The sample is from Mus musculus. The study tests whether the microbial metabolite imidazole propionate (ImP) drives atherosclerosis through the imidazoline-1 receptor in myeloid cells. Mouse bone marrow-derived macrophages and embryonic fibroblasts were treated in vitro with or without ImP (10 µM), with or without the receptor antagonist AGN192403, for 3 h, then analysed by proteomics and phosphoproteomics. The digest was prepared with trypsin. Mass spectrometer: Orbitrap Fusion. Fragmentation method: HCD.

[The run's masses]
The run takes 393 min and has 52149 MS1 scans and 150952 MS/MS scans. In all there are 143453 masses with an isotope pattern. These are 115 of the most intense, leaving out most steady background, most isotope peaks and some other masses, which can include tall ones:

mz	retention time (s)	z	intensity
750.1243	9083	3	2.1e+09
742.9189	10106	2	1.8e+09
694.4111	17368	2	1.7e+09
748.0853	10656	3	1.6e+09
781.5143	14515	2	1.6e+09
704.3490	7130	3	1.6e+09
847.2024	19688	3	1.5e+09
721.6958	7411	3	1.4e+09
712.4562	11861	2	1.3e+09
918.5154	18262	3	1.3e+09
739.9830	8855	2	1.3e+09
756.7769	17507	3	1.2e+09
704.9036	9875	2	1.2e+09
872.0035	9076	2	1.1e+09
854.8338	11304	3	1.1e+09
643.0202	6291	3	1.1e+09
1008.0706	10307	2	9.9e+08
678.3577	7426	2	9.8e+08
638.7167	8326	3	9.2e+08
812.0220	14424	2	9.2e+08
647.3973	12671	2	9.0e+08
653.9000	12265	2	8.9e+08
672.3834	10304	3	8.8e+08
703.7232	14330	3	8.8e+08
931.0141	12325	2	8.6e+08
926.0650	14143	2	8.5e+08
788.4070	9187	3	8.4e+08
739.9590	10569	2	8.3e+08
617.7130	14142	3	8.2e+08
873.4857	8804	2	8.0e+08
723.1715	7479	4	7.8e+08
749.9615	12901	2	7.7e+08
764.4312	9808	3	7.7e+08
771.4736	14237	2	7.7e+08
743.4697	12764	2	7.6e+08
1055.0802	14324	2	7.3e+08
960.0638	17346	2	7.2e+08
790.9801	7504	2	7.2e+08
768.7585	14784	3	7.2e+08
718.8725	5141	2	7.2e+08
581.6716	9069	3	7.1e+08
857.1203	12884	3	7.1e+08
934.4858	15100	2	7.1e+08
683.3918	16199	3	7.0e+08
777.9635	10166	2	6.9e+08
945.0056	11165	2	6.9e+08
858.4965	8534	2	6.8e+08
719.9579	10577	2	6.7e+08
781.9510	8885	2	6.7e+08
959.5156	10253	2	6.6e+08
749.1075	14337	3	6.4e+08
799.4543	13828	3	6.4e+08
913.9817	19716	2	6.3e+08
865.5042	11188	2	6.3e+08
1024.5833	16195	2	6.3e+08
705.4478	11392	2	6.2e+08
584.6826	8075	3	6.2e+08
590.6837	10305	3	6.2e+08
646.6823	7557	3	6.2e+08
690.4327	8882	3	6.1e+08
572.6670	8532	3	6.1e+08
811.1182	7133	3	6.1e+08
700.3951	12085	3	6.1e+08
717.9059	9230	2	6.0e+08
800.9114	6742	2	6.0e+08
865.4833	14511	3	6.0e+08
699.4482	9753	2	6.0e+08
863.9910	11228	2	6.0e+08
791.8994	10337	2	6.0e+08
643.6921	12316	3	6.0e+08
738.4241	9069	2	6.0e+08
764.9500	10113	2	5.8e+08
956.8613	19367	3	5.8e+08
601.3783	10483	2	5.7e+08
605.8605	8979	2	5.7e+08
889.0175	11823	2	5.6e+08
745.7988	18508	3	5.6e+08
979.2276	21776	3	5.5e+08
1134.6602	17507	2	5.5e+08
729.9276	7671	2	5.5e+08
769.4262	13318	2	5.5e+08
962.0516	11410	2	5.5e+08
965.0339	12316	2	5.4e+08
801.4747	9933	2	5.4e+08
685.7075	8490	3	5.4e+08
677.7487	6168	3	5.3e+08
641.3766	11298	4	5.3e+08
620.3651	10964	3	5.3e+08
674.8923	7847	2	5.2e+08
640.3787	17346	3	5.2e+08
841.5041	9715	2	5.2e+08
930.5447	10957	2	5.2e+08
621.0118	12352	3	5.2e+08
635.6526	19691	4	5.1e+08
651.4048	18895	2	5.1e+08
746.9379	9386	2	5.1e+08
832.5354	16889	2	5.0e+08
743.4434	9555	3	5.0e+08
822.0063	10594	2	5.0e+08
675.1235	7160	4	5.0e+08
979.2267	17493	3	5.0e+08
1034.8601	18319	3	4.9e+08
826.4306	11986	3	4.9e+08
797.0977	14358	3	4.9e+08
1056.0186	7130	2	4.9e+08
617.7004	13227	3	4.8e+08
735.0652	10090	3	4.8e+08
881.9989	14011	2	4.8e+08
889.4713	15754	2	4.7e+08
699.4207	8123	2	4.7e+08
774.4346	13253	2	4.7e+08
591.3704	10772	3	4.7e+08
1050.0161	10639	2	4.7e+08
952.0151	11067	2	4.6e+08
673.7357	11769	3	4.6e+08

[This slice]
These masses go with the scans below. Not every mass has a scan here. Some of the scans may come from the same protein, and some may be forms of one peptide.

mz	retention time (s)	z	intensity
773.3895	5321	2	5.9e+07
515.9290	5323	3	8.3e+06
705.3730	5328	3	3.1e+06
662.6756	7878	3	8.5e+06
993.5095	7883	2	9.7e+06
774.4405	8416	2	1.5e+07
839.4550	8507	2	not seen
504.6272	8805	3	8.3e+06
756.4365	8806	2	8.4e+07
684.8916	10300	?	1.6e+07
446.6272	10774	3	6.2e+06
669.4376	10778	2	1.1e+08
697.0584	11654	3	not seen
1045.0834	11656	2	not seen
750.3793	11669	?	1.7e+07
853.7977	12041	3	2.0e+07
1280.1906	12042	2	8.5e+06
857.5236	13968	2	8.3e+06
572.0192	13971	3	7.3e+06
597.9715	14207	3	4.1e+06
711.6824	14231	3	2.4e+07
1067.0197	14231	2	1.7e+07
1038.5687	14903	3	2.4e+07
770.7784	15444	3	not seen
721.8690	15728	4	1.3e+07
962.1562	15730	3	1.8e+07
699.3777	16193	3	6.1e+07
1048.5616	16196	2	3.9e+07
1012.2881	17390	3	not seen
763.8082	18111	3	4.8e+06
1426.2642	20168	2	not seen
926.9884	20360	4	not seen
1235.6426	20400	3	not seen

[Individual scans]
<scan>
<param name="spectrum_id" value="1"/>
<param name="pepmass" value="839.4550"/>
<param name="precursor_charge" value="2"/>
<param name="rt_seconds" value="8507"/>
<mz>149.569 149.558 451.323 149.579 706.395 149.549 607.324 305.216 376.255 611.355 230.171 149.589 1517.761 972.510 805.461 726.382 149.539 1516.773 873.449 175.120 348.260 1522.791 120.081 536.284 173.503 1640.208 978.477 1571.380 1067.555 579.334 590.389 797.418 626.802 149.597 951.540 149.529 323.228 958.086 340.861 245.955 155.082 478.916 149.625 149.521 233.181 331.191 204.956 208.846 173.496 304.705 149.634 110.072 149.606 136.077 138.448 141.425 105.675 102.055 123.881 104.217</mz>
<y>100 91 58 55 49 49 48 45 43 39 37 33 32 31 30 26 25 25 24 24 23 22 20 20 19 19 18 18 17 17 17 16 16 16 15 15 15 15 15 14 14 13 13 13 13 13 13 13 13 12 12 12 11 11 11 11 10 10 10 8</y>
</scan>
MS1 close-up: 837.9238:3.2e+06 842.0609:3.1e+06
Fragment matches: 451.323 is y1; 611.355 is y2; 726.382 is y3; 873.449 is y4; 972.510 is y5; 376.255 is b1; 536.284 is b2; 607.324 is b3; 706.395 is b4; 805.461 is b5; 1067.555 is b7; 348.260 is a1; 579.334 is a3; 120.081 is F immonium; 305.216 is cleaved tag
Suggested sequence: [TMTpro]-AC[Carbamidomethyl]AVVFDC[Carbamidomethyl]K[TMTpro] (confidence 0.99)

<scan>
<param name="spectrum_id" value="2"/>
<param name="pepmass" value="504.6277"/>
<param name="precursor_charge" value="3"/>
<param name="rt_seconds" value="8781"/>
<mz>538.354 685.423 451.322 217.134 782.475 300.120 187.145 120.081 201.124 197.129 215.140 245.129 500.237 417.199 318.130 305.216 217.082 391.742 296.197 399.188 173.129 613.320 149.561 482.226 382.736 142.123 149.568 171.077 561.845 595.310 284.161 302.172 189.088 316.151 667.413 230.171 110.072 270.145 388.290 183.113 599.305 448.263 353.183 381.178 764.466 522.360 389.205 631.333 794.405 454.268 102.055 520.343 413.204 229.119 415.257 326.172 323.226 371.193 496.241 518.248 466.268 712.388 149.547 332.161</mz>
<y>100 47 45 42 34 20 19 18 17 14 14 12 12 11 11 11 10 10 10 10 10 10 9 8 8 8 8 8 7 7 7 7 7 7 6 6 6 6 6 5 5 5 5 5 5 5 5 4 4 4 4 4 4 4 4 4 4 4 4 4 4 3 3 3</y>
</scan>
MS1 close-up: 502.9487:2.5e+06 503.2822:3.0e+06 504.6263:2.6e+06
Fragment matches: 451.322 is y1; 538.354 is y2; 685.423 is y3; 782.475 is y4; 391.742 is y4²⁺; 215.140 is b2; 415.257 is b4; 631.333 is b6; 520.343 is y2-H2O; 667.413 is y3-H2O; 764.466 is y4-H2O; 382.736 is y4-H2O²⁺; 197.129 is b2-H2O; 296.197 is b3-H2O; 613.320 is b6-H2O; 712.388 is b7-H2O; 187.145 is a2; 171.077 is int. TS-H2O; 173.129 is int. TV-CO; 183.113 is int. TV-H2O; 189.088 is int. TS; 201.124 is int. TV; 217.082 is int. SE; 217.134 is int. PF-CO; 229.119 is int. EV; 245.129 is int. PF; 284.161 is int. TVT-H2O; 300.120 is int. TSE-H2O; 302.172 is int. TVT; 316.151 is int. SEV; 318.130 is int. TSE; 326.172 is int. EVP; 332.161 is int. PFS; 389.205 is int. TVTS; 413.204 is int. SEVP; 417.199 is int. VTSE; 102.055 is E immonium; 120.081 is F immonium; 305.216 is cleaved tag
Suggested sequence: ITVTSEVPFSK[TMTpro] (confidence 0.99)

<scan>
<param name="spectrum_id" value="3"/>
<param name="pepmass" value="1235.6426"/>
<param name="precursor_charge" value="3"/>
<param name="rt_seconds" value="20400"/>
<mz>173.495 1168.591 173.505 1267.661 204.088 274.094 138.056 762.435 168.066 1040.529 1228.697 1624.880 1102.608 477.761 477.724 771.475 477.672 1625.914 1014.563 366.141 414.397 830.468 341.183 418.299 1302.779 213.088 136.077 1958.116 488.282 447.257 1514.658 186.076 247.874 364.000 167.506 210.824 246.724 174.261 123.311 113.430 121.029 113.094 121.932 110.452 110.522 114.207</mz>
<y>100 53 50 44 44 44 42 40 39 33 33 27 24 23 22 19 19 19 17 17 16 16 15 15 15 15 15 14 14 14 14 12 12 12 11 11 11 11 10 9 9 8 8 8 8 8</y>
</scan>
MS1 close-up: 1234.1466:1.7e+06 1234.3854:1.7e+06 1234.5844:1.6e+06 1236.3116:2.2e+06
Fragment matches: 488.282 is y4; 771.475 is y7; 1014.563 is y9; 1228.697 is y11; 1624.880 is y15; 762.435 is b4; 1040.529 is b6; 1168.591 is b7; 1267.661 is b8; 136.077 is Y immonium
Suggested sequence: [TMTpro]-SLEQYDQVPDGVSGTSLPDLATLNEGILLAER (confidence 0.90)

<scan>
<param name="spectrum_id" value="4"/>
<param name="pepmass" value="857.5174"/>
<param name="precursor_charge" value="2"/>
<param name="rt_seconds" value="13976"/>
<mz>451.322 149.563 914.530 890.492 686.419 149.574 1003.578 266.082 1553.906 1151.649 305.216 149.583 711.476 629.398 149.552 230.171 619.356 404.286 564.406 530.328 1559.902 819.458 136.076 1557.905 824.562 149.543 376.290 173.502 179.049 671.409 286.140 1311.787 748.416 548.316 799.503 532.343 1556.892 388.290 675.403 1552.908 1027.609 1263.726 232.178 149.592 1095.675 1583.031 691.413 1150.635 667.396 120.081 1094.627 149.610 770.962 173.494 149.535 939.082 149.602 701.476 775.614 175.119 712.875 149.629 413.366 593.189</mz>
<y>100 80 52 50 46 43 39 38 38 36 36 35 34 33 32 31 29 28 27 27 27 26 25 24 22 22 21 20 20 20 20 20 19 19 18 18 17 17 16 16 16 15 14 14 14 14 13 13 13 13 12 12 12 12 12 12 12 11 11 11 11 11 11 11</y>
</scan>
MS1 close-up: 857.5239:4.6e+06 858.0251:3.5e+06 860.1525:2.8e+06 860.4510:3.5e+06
Fragment matches: 451.322 is y1; 564.406 is y2; 711.476 is y3; 824.562 is y4; 1095.675 is y7; 404.286 is b1; 532.343 is b3; 748.416 is b5; 819.458 is b6; 890.492 is b7; 1003.578 is b8; 1150.635 is b9; 1263.726 is b10; 376.290 is a1; 120.081 is F immonium; 305.216 is cleaved tag
Suggested sequence: [TMTpro]-VGASEAALFLK[TMTpro] (confidence 0.90)

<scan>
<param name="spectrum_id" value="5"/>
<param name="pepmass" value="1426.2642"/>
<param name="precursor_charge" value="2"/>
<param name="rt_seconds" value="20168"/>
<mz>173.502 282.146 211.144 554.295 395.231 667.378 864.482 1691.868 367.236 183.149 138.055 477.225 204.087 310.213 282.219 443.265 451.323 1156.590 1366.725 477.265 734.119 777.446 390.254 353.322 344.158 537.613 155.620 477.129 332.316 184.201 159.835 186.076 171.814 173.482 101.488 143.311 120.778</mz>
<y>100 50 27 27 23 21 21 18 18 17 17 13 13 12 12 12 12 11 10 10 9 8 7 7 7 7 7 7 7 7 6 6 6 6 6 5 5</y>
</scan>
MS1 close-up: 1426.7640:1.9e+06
Fragment matches: 451.323 is y1; 777.446 is y3; 864.482 is y4; 1156.590 is y6; 1366.725 is y8; 1691.868 is y12; 282.146 is b3; 395.231 is b4; 367.236 is a4; 310.213 is int. PLV; 344.158 is int. SQQ; 554.295 is int. PLSQQ; 667.378 is int. PLSQQI
Suggested sequence: [Acetyl]-AAPLVPLSQQIPGGNPLYESYYK[TMTpro] (confidence 0.90)

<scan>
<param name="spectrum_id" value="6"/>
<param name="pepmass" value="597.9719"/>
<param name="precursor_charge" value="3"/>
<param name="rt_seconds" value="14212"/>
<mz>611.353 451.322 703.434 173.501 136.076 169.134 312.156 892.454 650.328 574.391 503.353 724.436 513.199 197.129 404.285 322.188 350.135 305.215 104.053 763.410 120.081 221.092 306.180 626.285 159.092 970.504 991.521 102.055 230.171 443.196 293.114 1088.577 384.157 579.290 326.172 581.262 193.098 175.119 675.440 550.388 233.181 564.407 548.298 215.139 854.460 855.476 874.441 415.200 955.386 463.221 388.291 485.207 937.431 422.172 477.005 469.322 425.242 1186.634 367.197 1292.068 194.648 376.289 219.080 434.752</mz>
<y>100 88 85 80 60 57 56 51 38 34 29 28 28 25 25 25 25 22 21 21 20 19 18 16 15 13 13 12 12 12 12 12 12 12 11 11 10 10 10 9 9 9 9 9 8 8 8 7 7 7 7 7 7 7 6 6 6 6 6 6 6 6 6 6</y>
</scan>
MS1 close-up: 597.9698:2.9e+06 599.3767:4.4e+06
Fragment matches: 451.322 is y1; 611.353 is y2; 306.180 is y2²⁺; 724.436 is y3; 855.476 is y4; 970.504 is y5; 221.092 is b2; 384.157 is b3; 513.199 is b4; 626.285 is b5; 937.431 is b8; 193.098 is a2; 485.207 is a4; 312.156 is int. PVD; 350.135 is int. GYE; 425.242 is int. IPVD; 443.196 is int. PVDM; 463.221 is int. GYEI; 102.055 is E immonium; 104.053 is M immonium; 136.076 is Y immonium; 305.215 is cleaved tag
Suggested sequence: YGYEIPVDMLC[Carbamidomethyl]K[TMTpro] (confidence 0.99)

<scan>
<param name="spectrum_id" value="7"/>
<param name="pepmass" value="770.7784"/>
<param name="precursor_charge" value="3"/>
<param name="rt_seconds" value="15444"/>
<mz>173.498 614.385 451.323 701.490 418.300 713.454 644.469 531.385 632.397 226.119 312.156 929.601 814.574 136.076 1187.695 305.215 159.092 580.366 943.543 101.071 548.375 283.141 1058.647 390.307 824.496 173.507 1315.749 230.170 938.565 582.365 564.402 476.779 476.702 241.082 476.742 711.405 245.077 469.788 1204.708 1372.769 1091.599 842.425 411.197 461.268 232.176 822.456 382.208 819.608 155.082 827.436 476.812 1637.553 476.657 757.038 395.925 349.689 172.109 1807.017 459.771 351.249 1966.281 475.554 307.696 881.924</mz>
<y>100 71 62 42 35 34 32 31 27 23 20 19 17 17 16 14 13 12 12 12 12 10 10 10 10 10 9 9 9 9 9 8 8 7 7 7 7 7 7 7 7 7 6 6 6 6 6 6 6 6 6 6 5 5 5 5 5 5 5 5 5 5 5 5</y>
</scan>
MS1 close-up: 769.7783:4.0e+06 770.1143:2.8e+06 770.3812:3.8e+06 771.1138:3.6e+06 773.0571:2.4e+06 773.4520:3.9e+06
Fragment matches: 451.323 is y1; 614.385 is y2; 307.696 is y2²⁺; 713.454 is y3; 938.565 is y5; 469.788 is y5²⁺; 418.300 is b1; 531.385 is b2; 644.469 is b3; 701.490 is b4; 814.574 is b5; 929.601 is b6; 1058.647 is b7; 1187.695 is b8; 1315.749 is b9; 1372.769 is b10; 390.307 is a1; 155.082 is int. GP; 226.119 is int. PQ; 245.077 is int. DE; 283.141 is int. QGP; 382.208 is int. GPQV; 411.197 is int. QGPQ; 101.071 is Q immonium; 136.076 is Y immonium; 305.215 is cleaved tag
Suggested sequence: [TMTpro]-ILIGIDEEQGPQVYK[TMTpro] (confidence 0.99)

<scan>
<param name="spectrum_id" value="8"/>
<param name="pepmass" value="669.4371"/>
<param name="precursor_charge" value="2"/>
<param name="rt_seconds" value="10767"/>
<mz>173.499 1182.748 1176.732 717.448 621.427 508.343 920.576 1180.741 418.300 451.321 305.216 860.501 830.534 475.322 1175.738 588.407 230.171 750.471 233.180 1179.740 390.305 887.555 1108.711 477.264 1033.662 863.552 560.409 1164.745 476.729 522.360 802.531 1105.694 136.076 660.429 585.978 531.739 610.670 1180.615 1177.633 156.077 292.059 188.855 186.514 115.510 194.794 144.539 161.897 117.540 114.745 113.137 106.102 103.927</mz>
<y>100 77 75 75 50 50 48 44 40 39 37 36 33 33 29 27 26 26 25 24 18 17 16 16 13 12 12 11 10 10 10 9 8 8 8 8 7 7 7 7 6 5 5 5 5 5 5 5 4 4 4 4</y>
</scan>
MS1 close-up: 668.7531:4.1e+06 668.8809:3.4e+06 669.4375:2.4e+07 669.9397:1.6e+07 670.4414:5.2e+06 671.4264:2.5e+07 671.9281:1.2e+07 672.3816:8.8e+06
Fragment matches: 451.321 is y1; 508.343 is y2; 621.427 is y3; 750.471 is y4; 863.552 is y5; 920.576 is y6; 418.300 is b1; 475.322 is b2; 588.407 is b3; 717.448 is b4; 830.534 is b5; 887.555 is b6; 390.305 is a1; 560.409 is a3; 660.429 is prec-H2O²⁺; 305.216 is cleaved tag
Suggested sequence: [TMTpro]-LGLELGK[TMTpro] (confidence 0.95)

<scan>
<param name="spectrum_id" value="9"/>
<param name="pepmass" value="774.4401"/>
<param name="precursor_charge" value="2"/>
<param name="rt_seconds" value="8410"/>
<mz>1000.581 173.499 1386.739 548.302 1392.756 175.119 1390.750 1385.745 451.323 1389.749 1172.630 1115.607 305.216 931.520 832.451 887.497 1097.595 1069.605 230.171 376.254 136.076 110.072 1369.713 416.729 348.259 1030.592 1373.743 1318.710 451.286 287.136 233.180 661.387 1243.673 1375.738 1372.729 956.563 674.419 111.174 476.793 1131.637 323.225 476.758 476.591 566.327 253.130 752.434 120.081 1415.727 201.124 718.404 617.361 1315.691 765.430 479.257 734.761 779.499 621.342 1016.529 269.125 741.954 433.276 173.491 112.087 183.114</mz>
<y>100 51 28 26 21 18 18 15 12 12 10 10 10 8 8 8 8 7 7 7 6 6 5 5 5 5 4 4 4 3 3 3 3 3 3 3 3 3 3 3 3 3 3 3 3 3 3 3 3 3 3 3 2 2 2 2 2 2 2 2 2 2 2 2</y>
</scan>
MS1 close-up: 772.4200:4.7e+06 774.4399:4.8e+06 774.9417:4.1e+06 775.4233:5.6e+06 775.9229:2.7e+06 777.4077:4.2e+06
Fragment matches: 175.119 is y1; 617.361 is y5; 887.497 is y9; 1000.581 is y10; 1115.607 is y11; 1172.630 is y12; 376.254 is b1; 433.276 is b2; 548.302 is b3; 661.387 is b4; 718.404 is b5; 832.451 is b7; 931.520 is b8; 1030.592 is b9; 1131.637 is b10; 287.136 is y2-NH3; 1097.595 is y11-H2O; 348.259 is a1; 765.430 is prec-H2O²⁺; 183.114 is int. VT-H2O; 201.124 is int. VT; 112.087 is R-NH3 immonium; 305.216 is cleaved tag
Suggested sequence: [TMTpro]-AGN[Deamidated]LGGGVVTIER (confidence 0.99)

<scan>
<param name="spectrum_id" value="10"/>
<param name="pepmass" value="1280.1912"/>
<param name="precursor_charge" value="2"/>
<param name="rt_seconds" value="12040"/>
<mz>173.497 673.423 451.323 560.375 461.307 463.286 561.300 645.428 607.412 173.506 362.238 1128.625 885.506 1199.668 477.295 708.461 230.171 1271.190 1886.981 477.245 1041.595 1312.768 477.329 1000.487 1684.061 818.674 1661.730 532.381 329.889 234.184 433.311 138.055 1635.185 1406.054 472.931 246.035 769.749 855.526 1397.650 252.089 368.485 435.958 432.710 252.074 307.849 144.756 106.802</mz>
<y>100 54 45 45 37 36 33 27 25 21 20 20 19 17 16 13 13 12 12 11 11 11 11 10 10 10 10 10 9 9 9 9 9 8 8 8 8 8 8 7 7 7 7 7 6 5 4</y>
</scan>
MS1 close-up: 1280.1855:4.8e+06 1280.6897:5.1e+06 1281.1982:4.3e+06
Fragment matches: 451.323 is y1; 607.412 is y3; 708.461 is y4; 855.526 is y5; 1041.595 is y7; 1128.625 is y8; 1199.668 is y9; 1886.981 is y16; 362.238 is b1; 463.286 is b2; 673.423 is b4; 885.506 is b6; 433.311 is y1-H2O; 532.381 is y2-H2O; 645.428 is a4; 1271.190 is prec-H2O²⁺
Suggested sequence: [TMTpro]-GTPIPDSSSTLASGEFTGVK[TMTpro] (confidence 0.99)

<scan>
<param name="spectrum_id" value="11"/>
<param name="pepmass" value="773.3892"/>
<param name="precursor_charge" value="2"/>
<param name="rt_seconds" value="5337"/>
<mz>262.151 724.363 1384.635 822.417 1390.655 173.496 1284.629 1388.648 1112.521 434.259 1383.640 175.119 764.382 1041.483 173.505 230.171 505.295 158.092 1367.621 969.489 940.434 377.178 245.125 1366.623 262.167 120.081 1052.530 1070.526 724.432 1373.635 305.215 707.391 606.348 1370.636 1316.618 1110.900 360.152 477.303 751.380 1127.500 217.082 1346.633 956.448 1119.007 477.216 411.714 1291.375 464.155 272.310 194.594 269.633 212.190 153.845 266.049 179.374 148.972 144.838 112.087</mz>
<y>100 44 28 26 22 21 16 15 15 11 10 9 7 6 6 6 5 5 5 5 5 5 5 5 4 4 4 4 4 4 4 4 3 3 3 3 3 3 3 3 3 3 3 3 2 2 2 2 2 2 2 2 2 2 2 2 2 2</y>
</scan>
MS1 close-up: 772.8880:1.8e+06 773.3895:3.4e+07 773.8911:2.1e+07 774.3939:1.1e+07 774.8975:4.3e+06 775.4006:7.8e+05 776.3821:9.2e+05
Fragment matches: 175.119 is y1; 262.151 is y2; 377.178 is y3; 724.363 is y6; 940.434 is y8; 1041.483 is y9; 1112.521 is y10; 434.259 is b1; 505.295 is b2; 606.348 is b3; 707.391 is b4; 822.417 is b5; 969.489 is b6; 1070.526 is b7; 1284.629 is b9; 158.092 is y1-NH3; 245.125 is y2-NH3; 360.152 is y3-NH3; 1052.530 is b7-H2O; 477.303 is a2; 764.382 is prec-H2O²⁺; 217.082 is int. TD; 112.087 is R-NH3 immonium; 120.081 is F immonium; 305.215 is cleaved tag
Suggested sequence: [TMTpro]-EATTDFTVDSR (confidence 0.90)

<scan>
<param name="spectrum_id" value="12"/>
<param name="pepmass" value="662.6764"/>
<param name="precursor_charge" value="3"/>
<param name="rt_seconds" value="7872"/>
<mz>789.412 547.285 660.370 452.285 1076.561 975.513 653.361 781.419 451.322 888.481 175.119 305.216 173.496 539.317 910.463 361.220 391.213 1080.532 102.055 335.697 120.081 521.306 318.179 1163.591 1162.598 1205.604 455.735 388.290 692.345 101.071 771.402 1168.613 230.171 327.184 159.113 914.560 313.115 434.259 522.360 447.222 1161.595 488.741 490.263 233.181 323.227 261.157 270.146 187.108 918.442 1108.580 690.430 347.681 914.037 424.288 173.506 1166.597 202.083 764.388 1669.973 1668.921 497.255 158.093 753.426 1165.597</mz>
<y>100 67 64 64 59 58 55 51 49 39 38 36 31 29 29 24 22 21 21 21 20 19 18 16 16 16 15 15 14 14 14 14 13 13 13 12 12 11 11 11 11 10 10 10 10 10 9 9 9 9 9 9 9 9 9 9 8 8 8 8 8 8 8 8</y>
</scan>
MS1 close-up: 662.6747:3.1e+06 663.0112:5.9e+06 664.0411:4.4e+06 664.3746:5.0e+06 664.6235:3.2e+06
Fragment matches: 175.119 is y1; 361.220 is y3; 490.263 is y4; 547.285 is y5; 660.370 is y6; 789.412 is y7; 888.481 is y8; 975.513 is y9; 1076.561 is y10; 1205.604 is y11; 452.285 is b1; 539.317 is b2; 653.361 is b3; 781.419 is b4; 910.463 is b5; 158.093 is y1-NH3; 771.402 is y7-H2O; 521.306 is b2-H2O; 764.388 is b4-NH3; 1080.532 is b7-H2O; 424.288 is a1; 753.426 is a4; 159.113 is int. SV-CO; 187.108 is int. SV; 202.083 is int. SN; 101.071 is Q immonium; 102.055 is E immonium; 120.081 is F immonium; 305.216 is cleaved tag
Suggested sequence: [TMTpro]-FSNQETSVEIGESVR (confidence 0.99)

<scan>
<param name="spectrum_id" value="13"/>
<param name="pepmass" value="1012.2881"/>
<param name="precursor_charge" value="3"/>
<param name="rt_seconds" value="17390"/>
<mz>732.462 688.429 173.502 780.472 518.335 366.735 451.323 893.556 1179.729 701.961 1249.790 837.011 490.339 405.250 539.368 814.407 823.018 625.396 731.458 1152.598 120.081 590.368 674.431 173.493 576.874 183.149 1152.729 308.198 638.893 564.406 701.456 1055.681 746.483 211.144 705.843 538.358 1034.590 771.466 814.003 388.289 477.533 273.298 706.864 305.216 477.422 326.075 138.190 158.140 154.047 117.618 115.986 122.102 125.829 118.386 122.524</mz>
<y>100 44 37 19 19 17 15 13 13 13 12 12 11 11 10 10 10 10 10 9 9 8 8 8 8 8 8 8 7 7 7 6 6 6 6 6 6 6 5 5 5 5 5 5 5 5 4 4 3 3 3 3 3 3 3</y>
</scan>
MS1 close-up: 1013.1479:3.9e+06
Fragment matches: 451.323 is y1; 538.358 is y2; 732.462 is y4; 366.735 is y4²⁺; 1055.681 is y7; 1152.729 is y8; 576.874 is y8²⁺; 1249.790 is y9; 625.396 is y9²⁺; 1179.729 is b5; 590.368 is b5²⁺; 638.893 is b6²⁺; 688.429 is b7²⁺; 780.472 is b9²⁺; 837.011 is b10²⁺; 893.556 is b11²⁺; 771.466 is b9-H2O²⁺; 183.149 is int. LP-CO; 211.144 is int. LP; 308.198 is int. LPP; 405.250 is int. LPPP; 518.335 is int. PPPLI; 305.216 is cleaved tag
Suggested sequence: [TMTpro]-ALEK[TMTpro]EPVPSILPPPLIPPSK[TMTpro] (confidence 0.90)

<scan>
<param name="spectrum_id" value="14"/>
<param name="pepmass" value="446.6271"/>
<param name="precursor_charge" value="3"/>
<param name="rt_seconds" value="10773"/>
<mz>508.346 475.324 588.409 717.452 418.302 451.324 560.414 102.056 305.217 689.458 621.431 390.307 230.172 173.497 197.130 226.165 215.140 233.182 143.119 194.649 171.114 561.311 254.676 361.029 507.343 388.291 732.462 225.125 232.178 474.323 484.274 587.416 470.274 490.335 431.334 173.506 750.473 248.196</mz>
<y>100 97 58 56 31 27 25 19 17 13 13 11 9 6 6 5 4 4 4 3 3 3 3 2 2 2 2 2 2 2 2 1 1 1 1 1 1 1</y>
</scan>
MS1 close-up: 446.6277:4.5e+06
Same neutral mass as scan 8, in a different charge state and at about the same time. Shared peaks include scan 8's b1, b2, b3, b4, y1, y2, y3 and y4.
Fragment matches: 451.324 is y1; 226.165 is y1²⁺; 508.346 is y2; 254.676 is y2²⁺; 621.431 is y3; 750.473 is y4; 418.302 is b1; 475.324 is b2; 588.409 is b3; 717.452 is b4; 490.335 is y2-H2O; 732.462 is y4-H2O; 390.307 is a1; 560.414 is a3; 689.458 is a4; 143.119 is int. GL-CO; 171.114 is int. GL; 102.056 is E immonium; 305.217 is cleaved tag
Suggested sequence: [TMTpro]-LGLELGK[TMTpro] (confidence 0.95)

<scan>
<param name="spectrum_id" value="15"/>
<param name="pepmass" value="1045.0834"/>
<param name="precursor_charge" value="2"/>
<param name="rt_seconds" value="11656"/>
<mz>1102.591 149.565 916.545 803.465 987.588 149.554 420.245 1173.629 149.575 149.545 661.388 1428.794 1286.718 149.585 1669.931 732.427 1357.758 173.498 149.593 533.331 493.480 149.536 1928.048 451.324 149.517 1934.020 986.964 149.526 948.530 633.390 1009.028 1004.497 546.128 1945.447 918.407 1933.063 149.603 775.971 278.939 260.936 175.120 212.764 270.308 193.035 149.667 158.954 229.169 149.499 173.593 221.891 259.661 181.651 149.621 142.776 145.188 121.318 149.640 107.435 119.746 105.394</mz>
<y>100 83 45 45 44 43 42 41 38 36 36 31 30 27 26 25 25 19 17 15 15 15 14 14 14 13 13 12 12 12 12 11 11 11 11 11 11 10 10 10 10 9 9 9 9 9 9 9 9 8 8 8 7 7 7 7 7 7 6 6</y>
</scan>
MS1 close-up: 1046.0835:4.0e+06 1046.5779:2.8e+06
Fragment matches: 175.120 is y1; 1102.591 is y12; 1173.629 is y13; 1286.718 is y14; 1357.758 is y15; 1428.794 is y16; 1669.931 is y18; 420.245 is b1; 533.331 is b2; 661.388 is b3; 732.427 is b4; 803.465 is b5; 916.545 is b6; 987.588 is b7; 633.390 is a3
Suggested sequence: [TMTpro]-DLQAALAPGSLATTAAGTR (confidence 0.90)

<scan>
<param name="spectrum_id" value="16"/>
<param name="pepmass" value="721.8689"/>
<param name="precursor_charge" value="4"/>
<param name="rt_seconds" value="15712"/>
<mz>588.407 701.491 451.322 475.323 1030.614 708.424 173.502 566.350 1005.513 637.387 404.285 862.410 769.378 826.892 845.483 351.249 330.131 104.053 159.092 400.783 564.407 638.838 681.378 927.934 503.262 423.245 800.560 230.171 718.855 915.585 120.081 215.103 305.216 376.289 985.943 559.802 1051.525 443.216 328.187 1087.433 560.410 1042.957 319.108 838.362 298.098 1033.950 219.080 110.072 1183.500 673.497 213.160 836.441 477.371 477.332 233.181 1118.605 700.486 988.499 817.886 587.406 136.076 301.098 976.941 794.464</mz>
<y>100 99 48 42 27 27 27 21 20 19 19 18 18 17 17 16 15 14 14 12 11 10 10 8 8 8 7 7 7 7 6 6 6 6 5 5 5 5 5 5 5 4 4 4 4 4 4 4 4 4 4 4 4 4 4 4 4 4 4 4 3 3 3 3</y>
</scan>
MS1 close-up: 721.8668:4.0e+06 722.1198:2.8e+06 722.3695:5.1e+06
Fragment matches: 451.322 is y1; 566.350 is y2; 637.387 is y3; 708.424 is y4; 845.483 is y5; 423.245 is y5²⁺; 1005.513 is y6; 503.262 is y6²⁺; 1118.605 is y7; 559.802 is y7²⁺; 638.838 is y9²⁺; 718.855 is y10²⁺; 769.378 is y11²⁺; 826.892 is y12²⁺; 862.410 is y13²⁺; 927.934 is y14²⁺; 1042.957 is y16²⁺; 404.285 is b1; 475.323 is b2; 588.407 is b3; 701.491 is b4; 800.560 is b5; 915.585 is b6; 1030.614 is b7; 817.886 is y12-H2O²⁺; 976.941 is y15-NH3²⁺; 1033.950 is y16-H2O²⁺; 376.289 is a1; 560.410 is a3; 673.497 is a4; 213.160 is int. LV; 215.103 is int. VD; 298.098 is int. C[Carbamidomethyl]H; 301.098 is int. TC[Carbamidomethyl]G-H2O; 319.108 is int. TC[Carbamidomethyl]G; 328.187 is int. LVD; 330.131 is int. VDD; 443.216 is int. LVDD; 104.053 is M immonium; 110.072 is H immonium; 305.216 is cleaved tag
Suggested sequence: [TMTpro]-VAILVDDMADTC[Carbamidomethyl]GTIC[Carbamidomethyl]HAADK[TMTpro] (confidence 0.99)

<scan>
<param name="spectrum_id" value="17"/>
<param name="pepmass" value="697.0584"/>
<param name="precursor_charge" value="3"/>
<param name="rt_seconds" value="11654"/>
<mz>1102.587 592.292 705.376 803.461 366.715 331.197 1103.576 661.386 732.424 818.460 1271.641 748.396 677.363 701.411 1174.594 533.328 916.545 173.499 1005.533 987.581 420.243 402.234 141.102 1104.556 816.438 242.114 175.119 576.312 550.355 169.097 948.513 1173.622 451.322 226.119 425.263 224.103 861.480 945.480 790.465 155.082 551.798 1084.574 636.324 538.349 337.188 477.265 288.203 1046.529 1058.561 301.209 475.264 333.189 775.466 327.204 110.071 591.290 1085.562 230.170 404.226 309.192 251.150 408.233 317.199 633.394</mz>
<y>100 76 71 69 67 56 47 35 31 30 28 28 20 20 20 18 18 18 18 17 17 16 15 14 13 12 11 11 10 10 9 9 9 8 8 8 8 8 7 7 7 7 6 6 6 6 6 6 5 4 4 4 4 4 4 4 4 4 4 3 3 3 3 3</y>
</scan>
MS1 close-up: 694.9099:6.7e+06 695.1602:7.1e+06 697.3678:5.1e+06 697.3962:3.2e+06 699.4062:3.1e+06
Same neutral mass as scan 15, in a different charge state and at about the same time. Shared peaks include that scan's b3, b4, b5, b6, b7, y1, y12 and y13.
Fragment matches: 175.119 is y1; 333.189 is y3; 404.226 is y4; 475.264 is y5; 576.312 is y6; 677.363 is y7; 748.396 is y8; 861.480 is y9; 948.513 is y10; 1005.533 is y11; 1102.587 is y12; 551.798 is y12²⁺; 1173.622 is y13; 420.243 is b1; 533.328 is b2; 661.386 is b3; 732.424 is b4; 803.461 is b5; 916.545 is b6; 987.581 is b7; 1084.574 is y12-H2O; 1085.562 is y12-NH3; 633.394 is a3; 775.466 is a5; 141.102 is int. AP-CO; 155.082 is int. PG; 169.097 is int. AP; 224.103 is int. PGS-H2O; 226.119 is int. APG; 242.114 is int. PGS; 327.204 is int. AALA
Suggested sequence: [TMTpro]-DLQAALAPGSLATTAAGTR (confidence 0.99)
Looks chimeric with: [TMTpro]-GDDLLPAGTEDYIHIR (3+), giving 288.203 is y2; 425.263 is y3; 477.265 is b2; 538.349 is y4; 592.292 is b3; 701.411 is y5; 705.376 is b4; 816.438 is y6; 818.460 is b5; 945.480 is y7; 1046.529 is y8; 1174.594 is y10; 1271.641 is y11

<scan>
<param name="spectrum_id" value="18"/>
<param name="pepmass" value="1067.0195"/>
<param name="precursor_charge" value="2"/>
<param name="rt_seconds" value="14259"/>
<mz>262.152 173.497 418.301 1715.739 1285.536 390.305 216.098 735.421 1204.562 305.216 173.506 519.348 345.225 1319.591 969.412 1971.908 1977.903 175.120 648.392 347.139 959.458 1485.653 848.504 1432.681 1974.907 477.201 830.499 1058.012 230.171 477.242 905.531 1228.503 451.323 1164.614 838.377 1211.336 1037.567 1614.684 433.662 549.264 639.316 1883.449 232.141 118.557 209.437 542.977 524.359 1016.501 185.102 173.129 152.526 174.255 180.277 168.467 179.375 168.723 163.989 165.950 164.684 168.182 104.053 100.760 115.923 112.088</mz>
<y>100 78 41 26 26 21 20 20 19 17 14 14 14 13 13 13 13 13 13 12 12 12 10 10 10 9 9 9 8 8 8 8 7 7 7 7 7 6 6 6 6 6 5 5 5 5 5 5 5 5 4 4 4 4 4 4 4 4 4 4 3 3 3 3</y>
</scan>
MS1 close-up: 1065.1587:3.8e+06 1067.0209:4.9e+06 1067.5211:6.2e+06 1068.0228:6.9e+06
Fragment matches: 175.120 is y1; 262.152 is y2; 549.264 is y5; 838.377 is y8; 969.412 is y9; 1228.503 is y11; 1285.536 is y12; 1485.653 is y14; 1614.684 is y15; 1715.739 is y16; 418.301 is b1; 519.348 is b2; 648.392 is b3; 735.421 is b4; 848.504 is b5; 905.531 is b6; 1164.614 is b8; 830.499 is b5-H2O; 390.305 is a1; 1058.012 is prec-H2O²⁺; 104.053 is M immonium; 112.088 is R-NH3 immonium; 305.216 is cleaved tag
Suggested sequence: [TMTpro]-ITESIGC[Carbamidomethyl]VMTGMTADSR (confidence 0.99)

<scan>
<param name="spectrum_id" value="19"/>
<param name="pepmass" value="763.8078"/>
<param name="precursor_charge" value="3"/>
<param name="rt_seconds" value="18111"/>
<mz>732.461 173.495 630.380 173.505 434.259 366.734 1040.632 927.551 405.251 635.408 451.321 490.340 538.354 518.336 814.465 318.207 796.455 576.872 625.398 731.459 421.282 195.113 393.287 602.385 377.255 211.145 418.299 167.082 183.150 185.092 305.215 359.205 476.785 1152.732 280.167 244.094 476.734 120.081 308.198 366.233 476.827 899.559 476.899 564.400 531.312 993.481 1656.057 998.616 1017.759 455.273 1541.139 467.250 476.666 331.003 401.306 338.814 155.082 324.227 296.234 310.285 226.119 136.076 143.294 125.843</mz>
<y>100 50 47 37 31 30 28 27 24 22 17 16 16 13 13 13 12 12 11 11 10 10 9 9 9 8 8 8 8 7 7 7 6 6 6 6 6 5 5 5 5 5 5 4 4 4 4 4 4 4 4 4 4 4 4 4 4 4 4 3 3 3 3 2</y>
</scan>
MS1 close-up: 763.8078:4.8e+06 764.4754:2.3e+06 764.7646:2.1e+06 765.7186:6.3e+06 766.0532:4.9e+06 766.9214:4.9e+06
Compared with scan 13, the neutral mass is about 745.44 Da lighter. Shared peaks include scan 13's y1, y2, y4, y4²⁺, y8, y8²⁺ and y9²⁺.
Fragment matches: 451.321 is y1; 538.354 is y2; 635.408 is y3; 318.207 is y3²⁺; 732.461 is y4; 366.734 is y4²⁺; 1152.732 is y8; 576.872 is y8²⁺; 625.398 is y9²⁺; 434.259 is b1; 531.312 is b2; 630.380 is b3; 814.465 is b5; 927.551 is b6; 1040.632 is b7; 796.455 is b5-H2O; 602.385 is a3; 899.559 is a6; 167.082 is int. PS-H2O; 183.150 is int. LP-CO; 185.092 is int. PS; 195.113 is int. PP; 211.145 is int. LP; 308.198 is int. LPP; 324.227 is int. ILP; 405.251 is int. LPPP; 421.282 is int. ILPP; 518.336 is int. PPPLI; 305.215 is cleaved tag
Suggested sequence: [TMTpro]-EPVPSILPPPLIPPSK[TMTpro] (confidence 0.99)

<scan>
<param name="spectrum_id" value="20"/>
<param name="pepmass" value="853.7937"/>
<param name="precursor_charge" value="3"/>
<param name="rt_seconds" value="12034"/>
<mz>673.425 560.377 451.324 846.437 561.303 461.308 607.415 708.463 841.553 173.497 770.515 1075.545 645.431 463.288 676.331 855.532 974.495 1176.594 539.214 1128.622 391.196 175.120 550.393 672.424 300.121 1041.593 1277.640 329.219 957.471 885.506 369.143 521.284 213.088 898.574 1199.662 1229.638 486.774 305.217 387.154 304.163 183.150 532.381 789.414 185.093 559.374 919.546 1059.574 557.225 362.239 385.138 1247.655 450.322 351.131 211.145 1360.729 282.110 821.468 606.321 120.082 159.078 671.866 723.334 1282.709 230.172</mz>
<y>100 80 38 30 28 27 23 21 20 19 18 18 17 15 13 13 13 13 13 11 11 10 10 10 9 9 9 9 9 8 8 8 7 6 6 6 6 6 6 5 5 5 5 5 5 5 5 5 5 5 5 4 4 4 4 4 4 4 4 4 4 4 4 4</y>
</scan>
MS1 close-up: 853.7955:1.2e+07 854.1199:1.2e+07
The same neutral mass as scan 10, at another charge and at about the same time. Shared peaks include scan 10's b6, y1, y3, y4, y5, y7, y8 and y9.
Fragment matches: 451.324 is y1; 550.393 is y2; 607.415 is y3; 708.463 is y4; 855.532 is y5; 1041.593 is y7; 1128.622 is y8; 1199.662 is y9; 362.239 is b1; 463.288 is b2; 673.425 is b4; 885.506 is b6; 1059.574 is b8; 1247.655 is b10; 1360.729 is b11; 532.381 is y2-H2O; 1229.638 is b10-H2O; 645.431 is a4; 282.110 is int. PDS-H2O; 300.121 is int. PDS; 387.154 is int. PDSS; 120.082 is F immonium; 305.217 is cleaved tag
Suggested sequence: [TMTpro]-GTPIPDSSSTLASGEFTGVK[TMTpro] (confidence 0.90)

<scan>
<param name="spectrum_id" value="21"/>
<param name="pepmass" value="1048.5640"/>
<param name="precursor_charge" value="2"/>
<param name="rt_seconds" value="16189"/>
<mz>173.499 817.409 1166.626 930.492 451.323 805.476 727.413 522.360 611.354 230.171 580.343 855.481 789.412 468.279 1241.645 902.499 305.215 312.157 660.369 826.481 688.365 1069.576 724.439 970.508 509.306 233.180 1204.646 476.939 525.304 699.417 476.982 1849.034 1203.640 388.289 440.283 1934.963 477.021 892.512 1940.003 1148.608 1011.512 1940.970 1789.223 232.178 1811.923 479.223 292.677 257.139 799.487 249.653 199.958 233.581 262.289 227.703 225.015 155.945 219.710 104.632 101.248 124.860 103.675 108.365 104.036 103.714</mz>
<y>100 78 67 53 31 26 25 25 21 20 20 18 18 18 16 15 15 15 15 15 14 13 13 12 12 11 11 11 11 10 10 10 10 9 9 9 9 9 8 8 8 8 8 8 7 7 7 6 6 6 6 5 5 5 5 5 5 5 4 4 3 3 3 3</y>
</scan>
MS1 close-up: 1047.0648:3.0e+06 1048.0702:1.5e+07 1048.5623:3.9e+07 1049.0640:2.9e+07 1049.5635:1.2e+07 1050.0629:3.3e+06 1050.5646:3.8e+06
Against scan 6, this peptide measures about 304.22 Da heavier. Recurring here: scan 6's y1, y2, y3, y4 and y5. Shifted by that mass: scan 6's b2 to 525.304, b3 to 688.365, b4 to 817.409, b5 to 930.492, b8 to 1241.645.
Fragment matches: 451.323 is y1; 611.354 is y2; 724.439 is y3; 855.481 is y4; 970.508 is y5; 1069.576 is y6; 1166.626 is y7; 468.279 is b1; 525.304 is b2; 688.365 is b3; 817.409 is b4; 930.492 is b5; 1241.645 is b8; 440.283 is a1; 660.369 is a3; 789.412 is a4; 902.499 is a5; 312.157 is int. PVD; 305.215 is cleaved tag
Suggested sequence: [TMTpro]-YGYEIPVDMLC[Carbamidomethyl]K[TMTpro] (confidence 0.90)

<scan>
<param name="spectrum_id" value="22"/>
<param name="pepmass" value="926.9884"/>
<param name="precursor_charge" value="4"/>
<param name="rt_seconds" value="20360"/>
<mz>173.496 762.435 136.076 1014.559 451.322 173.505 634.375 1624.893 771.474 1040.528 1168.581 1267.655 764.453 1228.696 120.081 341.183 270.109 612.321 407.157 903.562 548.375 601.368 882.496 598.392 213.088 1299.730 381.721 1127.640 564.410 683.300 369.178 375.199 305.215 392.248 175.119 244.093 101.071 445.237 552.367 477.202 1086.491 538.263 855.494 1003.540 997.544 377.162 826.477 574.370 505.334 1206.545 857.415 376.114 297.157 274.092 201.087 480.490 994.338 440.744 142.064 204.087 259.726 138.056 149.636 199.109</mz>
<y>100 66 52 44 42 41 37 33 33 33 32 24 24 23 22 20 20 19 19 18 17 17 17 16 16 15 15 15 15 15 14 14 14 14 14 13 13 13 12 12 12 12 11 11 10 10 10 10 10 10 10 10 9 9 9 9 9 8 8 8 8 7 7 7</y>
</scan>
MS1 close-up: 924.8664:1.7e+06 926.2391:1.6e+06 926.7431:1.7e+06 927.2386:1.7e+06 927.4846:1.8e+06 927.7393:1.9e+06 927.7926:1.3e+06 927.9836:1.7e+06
Same neutral mass as scan 3, in a different charge state. Recurring here: scan 3's b4, b6, b7, b8, y7, y9, y11 and y15.
Fragment matches: 175.119 is y1; 375.199 is y3; 601.368 is y5; 771.474 is y7; 1014.559 is y9; 1127.640 is y10; 1228.696 is y11; 1299.730 is y12; 1624.893 is y15; 392.248 is b1; 505.334 is b2; 634.375 is b3; 762.435 is b4; 1040.528 is b6; 1168.581 is b7; 1267.655 is b8; 997.544 is y9-NH3; 201.087 is int. AE; 213.088 is int. PD; 244.093 is int. DQ; 270.109 is int. PDG; 369.178 is int. VPDG; 407.157 is int. QYD; 101.071 is Q immonium; 136.076 is Y immonium; 305.215 is cleaved tag
Suggested sequence: [TMTpro]-SLEQYDQVPDGVSGTSLPDLATLNEGILLAER (confidence 0.99)

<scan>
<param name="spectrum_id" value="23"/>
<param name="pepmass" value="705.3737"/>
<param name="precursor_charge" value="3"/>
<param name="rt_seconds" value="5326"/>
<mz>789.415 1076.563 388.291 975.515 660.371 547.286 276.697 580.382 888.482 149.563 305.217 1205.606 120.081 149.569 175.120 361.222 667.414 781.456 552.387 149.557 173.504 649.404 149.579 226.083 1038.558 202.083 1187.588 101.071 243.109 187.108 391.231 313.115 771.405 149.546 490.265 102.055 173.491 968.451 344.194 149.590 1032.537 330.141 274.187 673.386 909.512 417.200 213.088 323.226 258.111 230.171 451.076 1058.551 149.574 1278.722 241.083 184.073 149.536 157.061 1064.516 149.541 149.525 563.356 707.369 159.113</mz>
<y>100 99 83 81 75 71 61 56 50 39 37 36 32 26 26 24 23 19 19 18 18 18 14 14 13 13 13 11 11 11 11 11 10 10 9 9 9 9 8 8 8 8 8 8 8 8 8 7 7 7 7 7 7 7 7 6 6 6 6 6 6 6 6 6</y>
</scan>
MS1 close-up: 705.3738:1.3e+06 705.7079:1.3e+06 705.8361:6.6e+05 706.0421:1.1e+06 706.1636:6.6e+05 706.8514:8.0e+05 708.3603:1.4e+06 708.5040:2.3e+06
Relative to scan 12, the neutral mass is about 128.09 Da heavier. The peaks in common include scan 12's y4, y5, y6, y7, y8, y9, y10 and y11. Moved by the same mass: scan 12's b1 to 580.382 (b2 here), b2 to 667.414 (b3 here), b3 to 781.456 (b4 here), b4 to 909.512 (b5 here), b5 to 1038.558 (b6 here).
Fragment matches: 175.120 is y1; 274.187 is y2; 361.222 is y3; 490.265 is y4; 547.286 is y5; 660.371 is y6; 789.415 is y7; 888.482 is y8; 975.515 is y9; 1076.563 is y10; 1205.606 is y11; 580.382 is b2; 667.414 is b3; 781.456 is b4; 391.231 is b4²⁺; 909.512 is b5; 1038.558 is b6; 344.194 is y3-NH3; 771.405 is y7-H2O; 1058.551 is y10-H2O; 1187.588 is y11-H2O; 563.356 is b2-NH3; 649.404 is b3-H2O; 552.387 is a2; 159.113 is int. SV-CO; 184.073 is int. SN-H2O; 187.108 is int. SV; 202.083 is int. SN; 243.109 is int. NQ; 258.111 is int. QE; 330.141 is int. SNQ; 417.200 is int. ETSV; 101.071 is Q immonium; 102.055 is E immonium; 120.081 is F immonium; 305.217 is cleaved tag
Suggested sequence: K[TMTpro]FSNQETSVEIGESVR (confidence 0.98)

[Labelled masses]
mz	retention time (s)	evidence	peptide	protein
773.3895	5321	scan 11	[TMTpro]-EATTDFTVDSR	Flnb
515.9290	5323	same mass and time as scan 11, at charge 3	[TMTpro]-EATTDFTVDSR	Flnb
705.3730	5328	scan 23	K[TMTpro]FSNQETSVEIGESVR	Prps2
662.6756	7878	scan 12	[TMTpro]-FSNQETSVEIGESVR	Prps2
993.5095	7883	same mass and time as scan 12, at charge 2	[TMTpro]-FSNQETSVEIGESVR	Prps2
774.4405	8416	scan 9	[TMTpro]-AGN[Deamidated]LGGGVVTIER	Rpl22
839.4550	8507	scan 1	[TMTpro]-AC[Carbamidomethyl]AVVFDC[Carbamidomethyl]K[TMTpro]	Rrad (or a close relative)
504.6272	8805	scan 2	ITVTSEVPFSK[TMTpro]	Rpl22
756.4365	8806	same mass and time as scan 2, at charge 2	ITVTSEVPFSK[TMTpro]	Rpl22
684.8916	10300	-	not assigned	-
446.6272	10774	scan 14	[TMTpro]-LGLELGK[TMTpro]	Prps2 (or a close relative)
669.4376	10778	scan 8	[TMTpro]-LGLELGK[TMTpro]	Prps2 (or a close relative)
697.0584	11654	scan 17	[TMTpro]-DLQAALAPGSLATTAAGTR	Rrad
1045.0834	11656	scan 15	[TMTpro]-DLQAALAPGSLATTAAGTR	Rrad
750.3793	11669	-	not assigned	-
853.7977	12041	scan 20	[TMTpro]-GTPIPDSSSTLASGEFTGVK[TMTpro]	Eps15l1
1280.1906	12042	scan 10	[TMTpro]-GTPIPDSSSTLASGEFTGVK[TMTpro]	Eps15l1
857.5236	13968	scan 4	[TMTpro]-VGASEAALFLK[TMTpro]	Eps15l1
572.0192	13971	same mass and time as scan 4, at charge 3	[TMTpro]-VGASEAALFLK[TMTpro]	Eps15l1
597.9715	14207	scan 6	YGYEIPVDMLC[Carbamidomethyl]K[TMTpro]	Psma6
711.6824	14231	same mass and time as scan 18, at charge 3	[TMTpro]-ITESIGC[Carbamidomethyl]VMTGMTADSR	Psma6
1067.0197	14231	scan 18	[TMTpro]-ITESIGC[Carbamidomethyl]VMTGMTADSR	Psma6
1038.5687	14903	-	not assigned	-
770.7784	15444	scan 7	[TMTpro]-ILIGIDEEQGPQVYK[TMTpro]	Psma6
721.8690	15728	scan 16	[TMTpro]-VAILVDDMADTC[Carbamidomethyl]GTIC[Carbamidomethyl]HAADK[TMTpro]	Prps2 (or a close relative)
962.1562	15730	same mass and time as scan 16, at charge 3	[TMTpro]-VAILVDDMADTC[Carbamidomethyl]GTIC[Carbamidomethyl]HAADK[TMTpro]	Prps2 (or a close relative)
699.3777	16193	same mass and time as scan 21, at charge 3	[TMTpro]-YGYEIPVDMLC[Carbamidomethyl]K[TMTpro]	Psma6
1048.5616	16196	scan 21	[TMTpro]-YGYEIPVDMLC[Carbamidomethyl]K[TMTpro]	Psma6
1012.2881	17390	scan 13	[TMTpro]-ALEK[TMTpro]EPVPSILPPPLIPPSK[TMTpro]	Eps15l1
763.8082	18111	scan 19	[TMTpro]-EPVPSILPPPLIPPSK[TMTpro]	Eps15l1
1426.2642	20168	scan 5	[Acetyl]-AAPLVPLSQQIPGGNPLYESYYK[TMTpro]	Eps15l1
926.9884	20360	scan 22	[TMTpro]-SLEQYDQVPDGVSGTSLPDLATLNEGILLAER	Eps15l1
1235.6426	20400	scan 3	[TMTpro]-SLEQYDQVPDGVSGTSLPDLATLNEGILLAER	Eps15l1

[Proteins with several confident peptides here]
- Scans 1, 15 and 17: 2 peptides of GTP-binding protein RAD (Rrad, O88667). These scans cover residues 46-64 and 220-228 of its 308 residues. 1 of the peptides could also come from a close relative.
- Scans 2 and 9: 2 peptides of Large ribosomal subunit protein eL22 (Rpl22, P67984). These scans cover residues 53-65 and 70-80 of its 128 residues.
- Scans 3, 4, 5, 10, 13, 19, 20 and 22: 6 peptides of Epidermal growth factor receptor substrate 15-like 1 (Eps15l1, Q60902). These scans cover residues 2-24, 34-44, 194-213, 363-382 and 558-589 of its 907 residues.
- Scans 6, 7, 18 and 21: 3 peptides of Proteasome subunit alpha type-6 (Psma6, Q9QUM9). These scans cover residues 72-88, 105-116 and 139-153 of its 246 residues.
- Scans 8, 12, 14, 16 and 23: 4 peptides of Ribose-phosphate pyrophosphokinase 2 (Prps2, Q9CS42). These scans cover residues 23-29, 34-49 and 215-235 of its 318 residues. 2 of the peptides could also come from a close relative.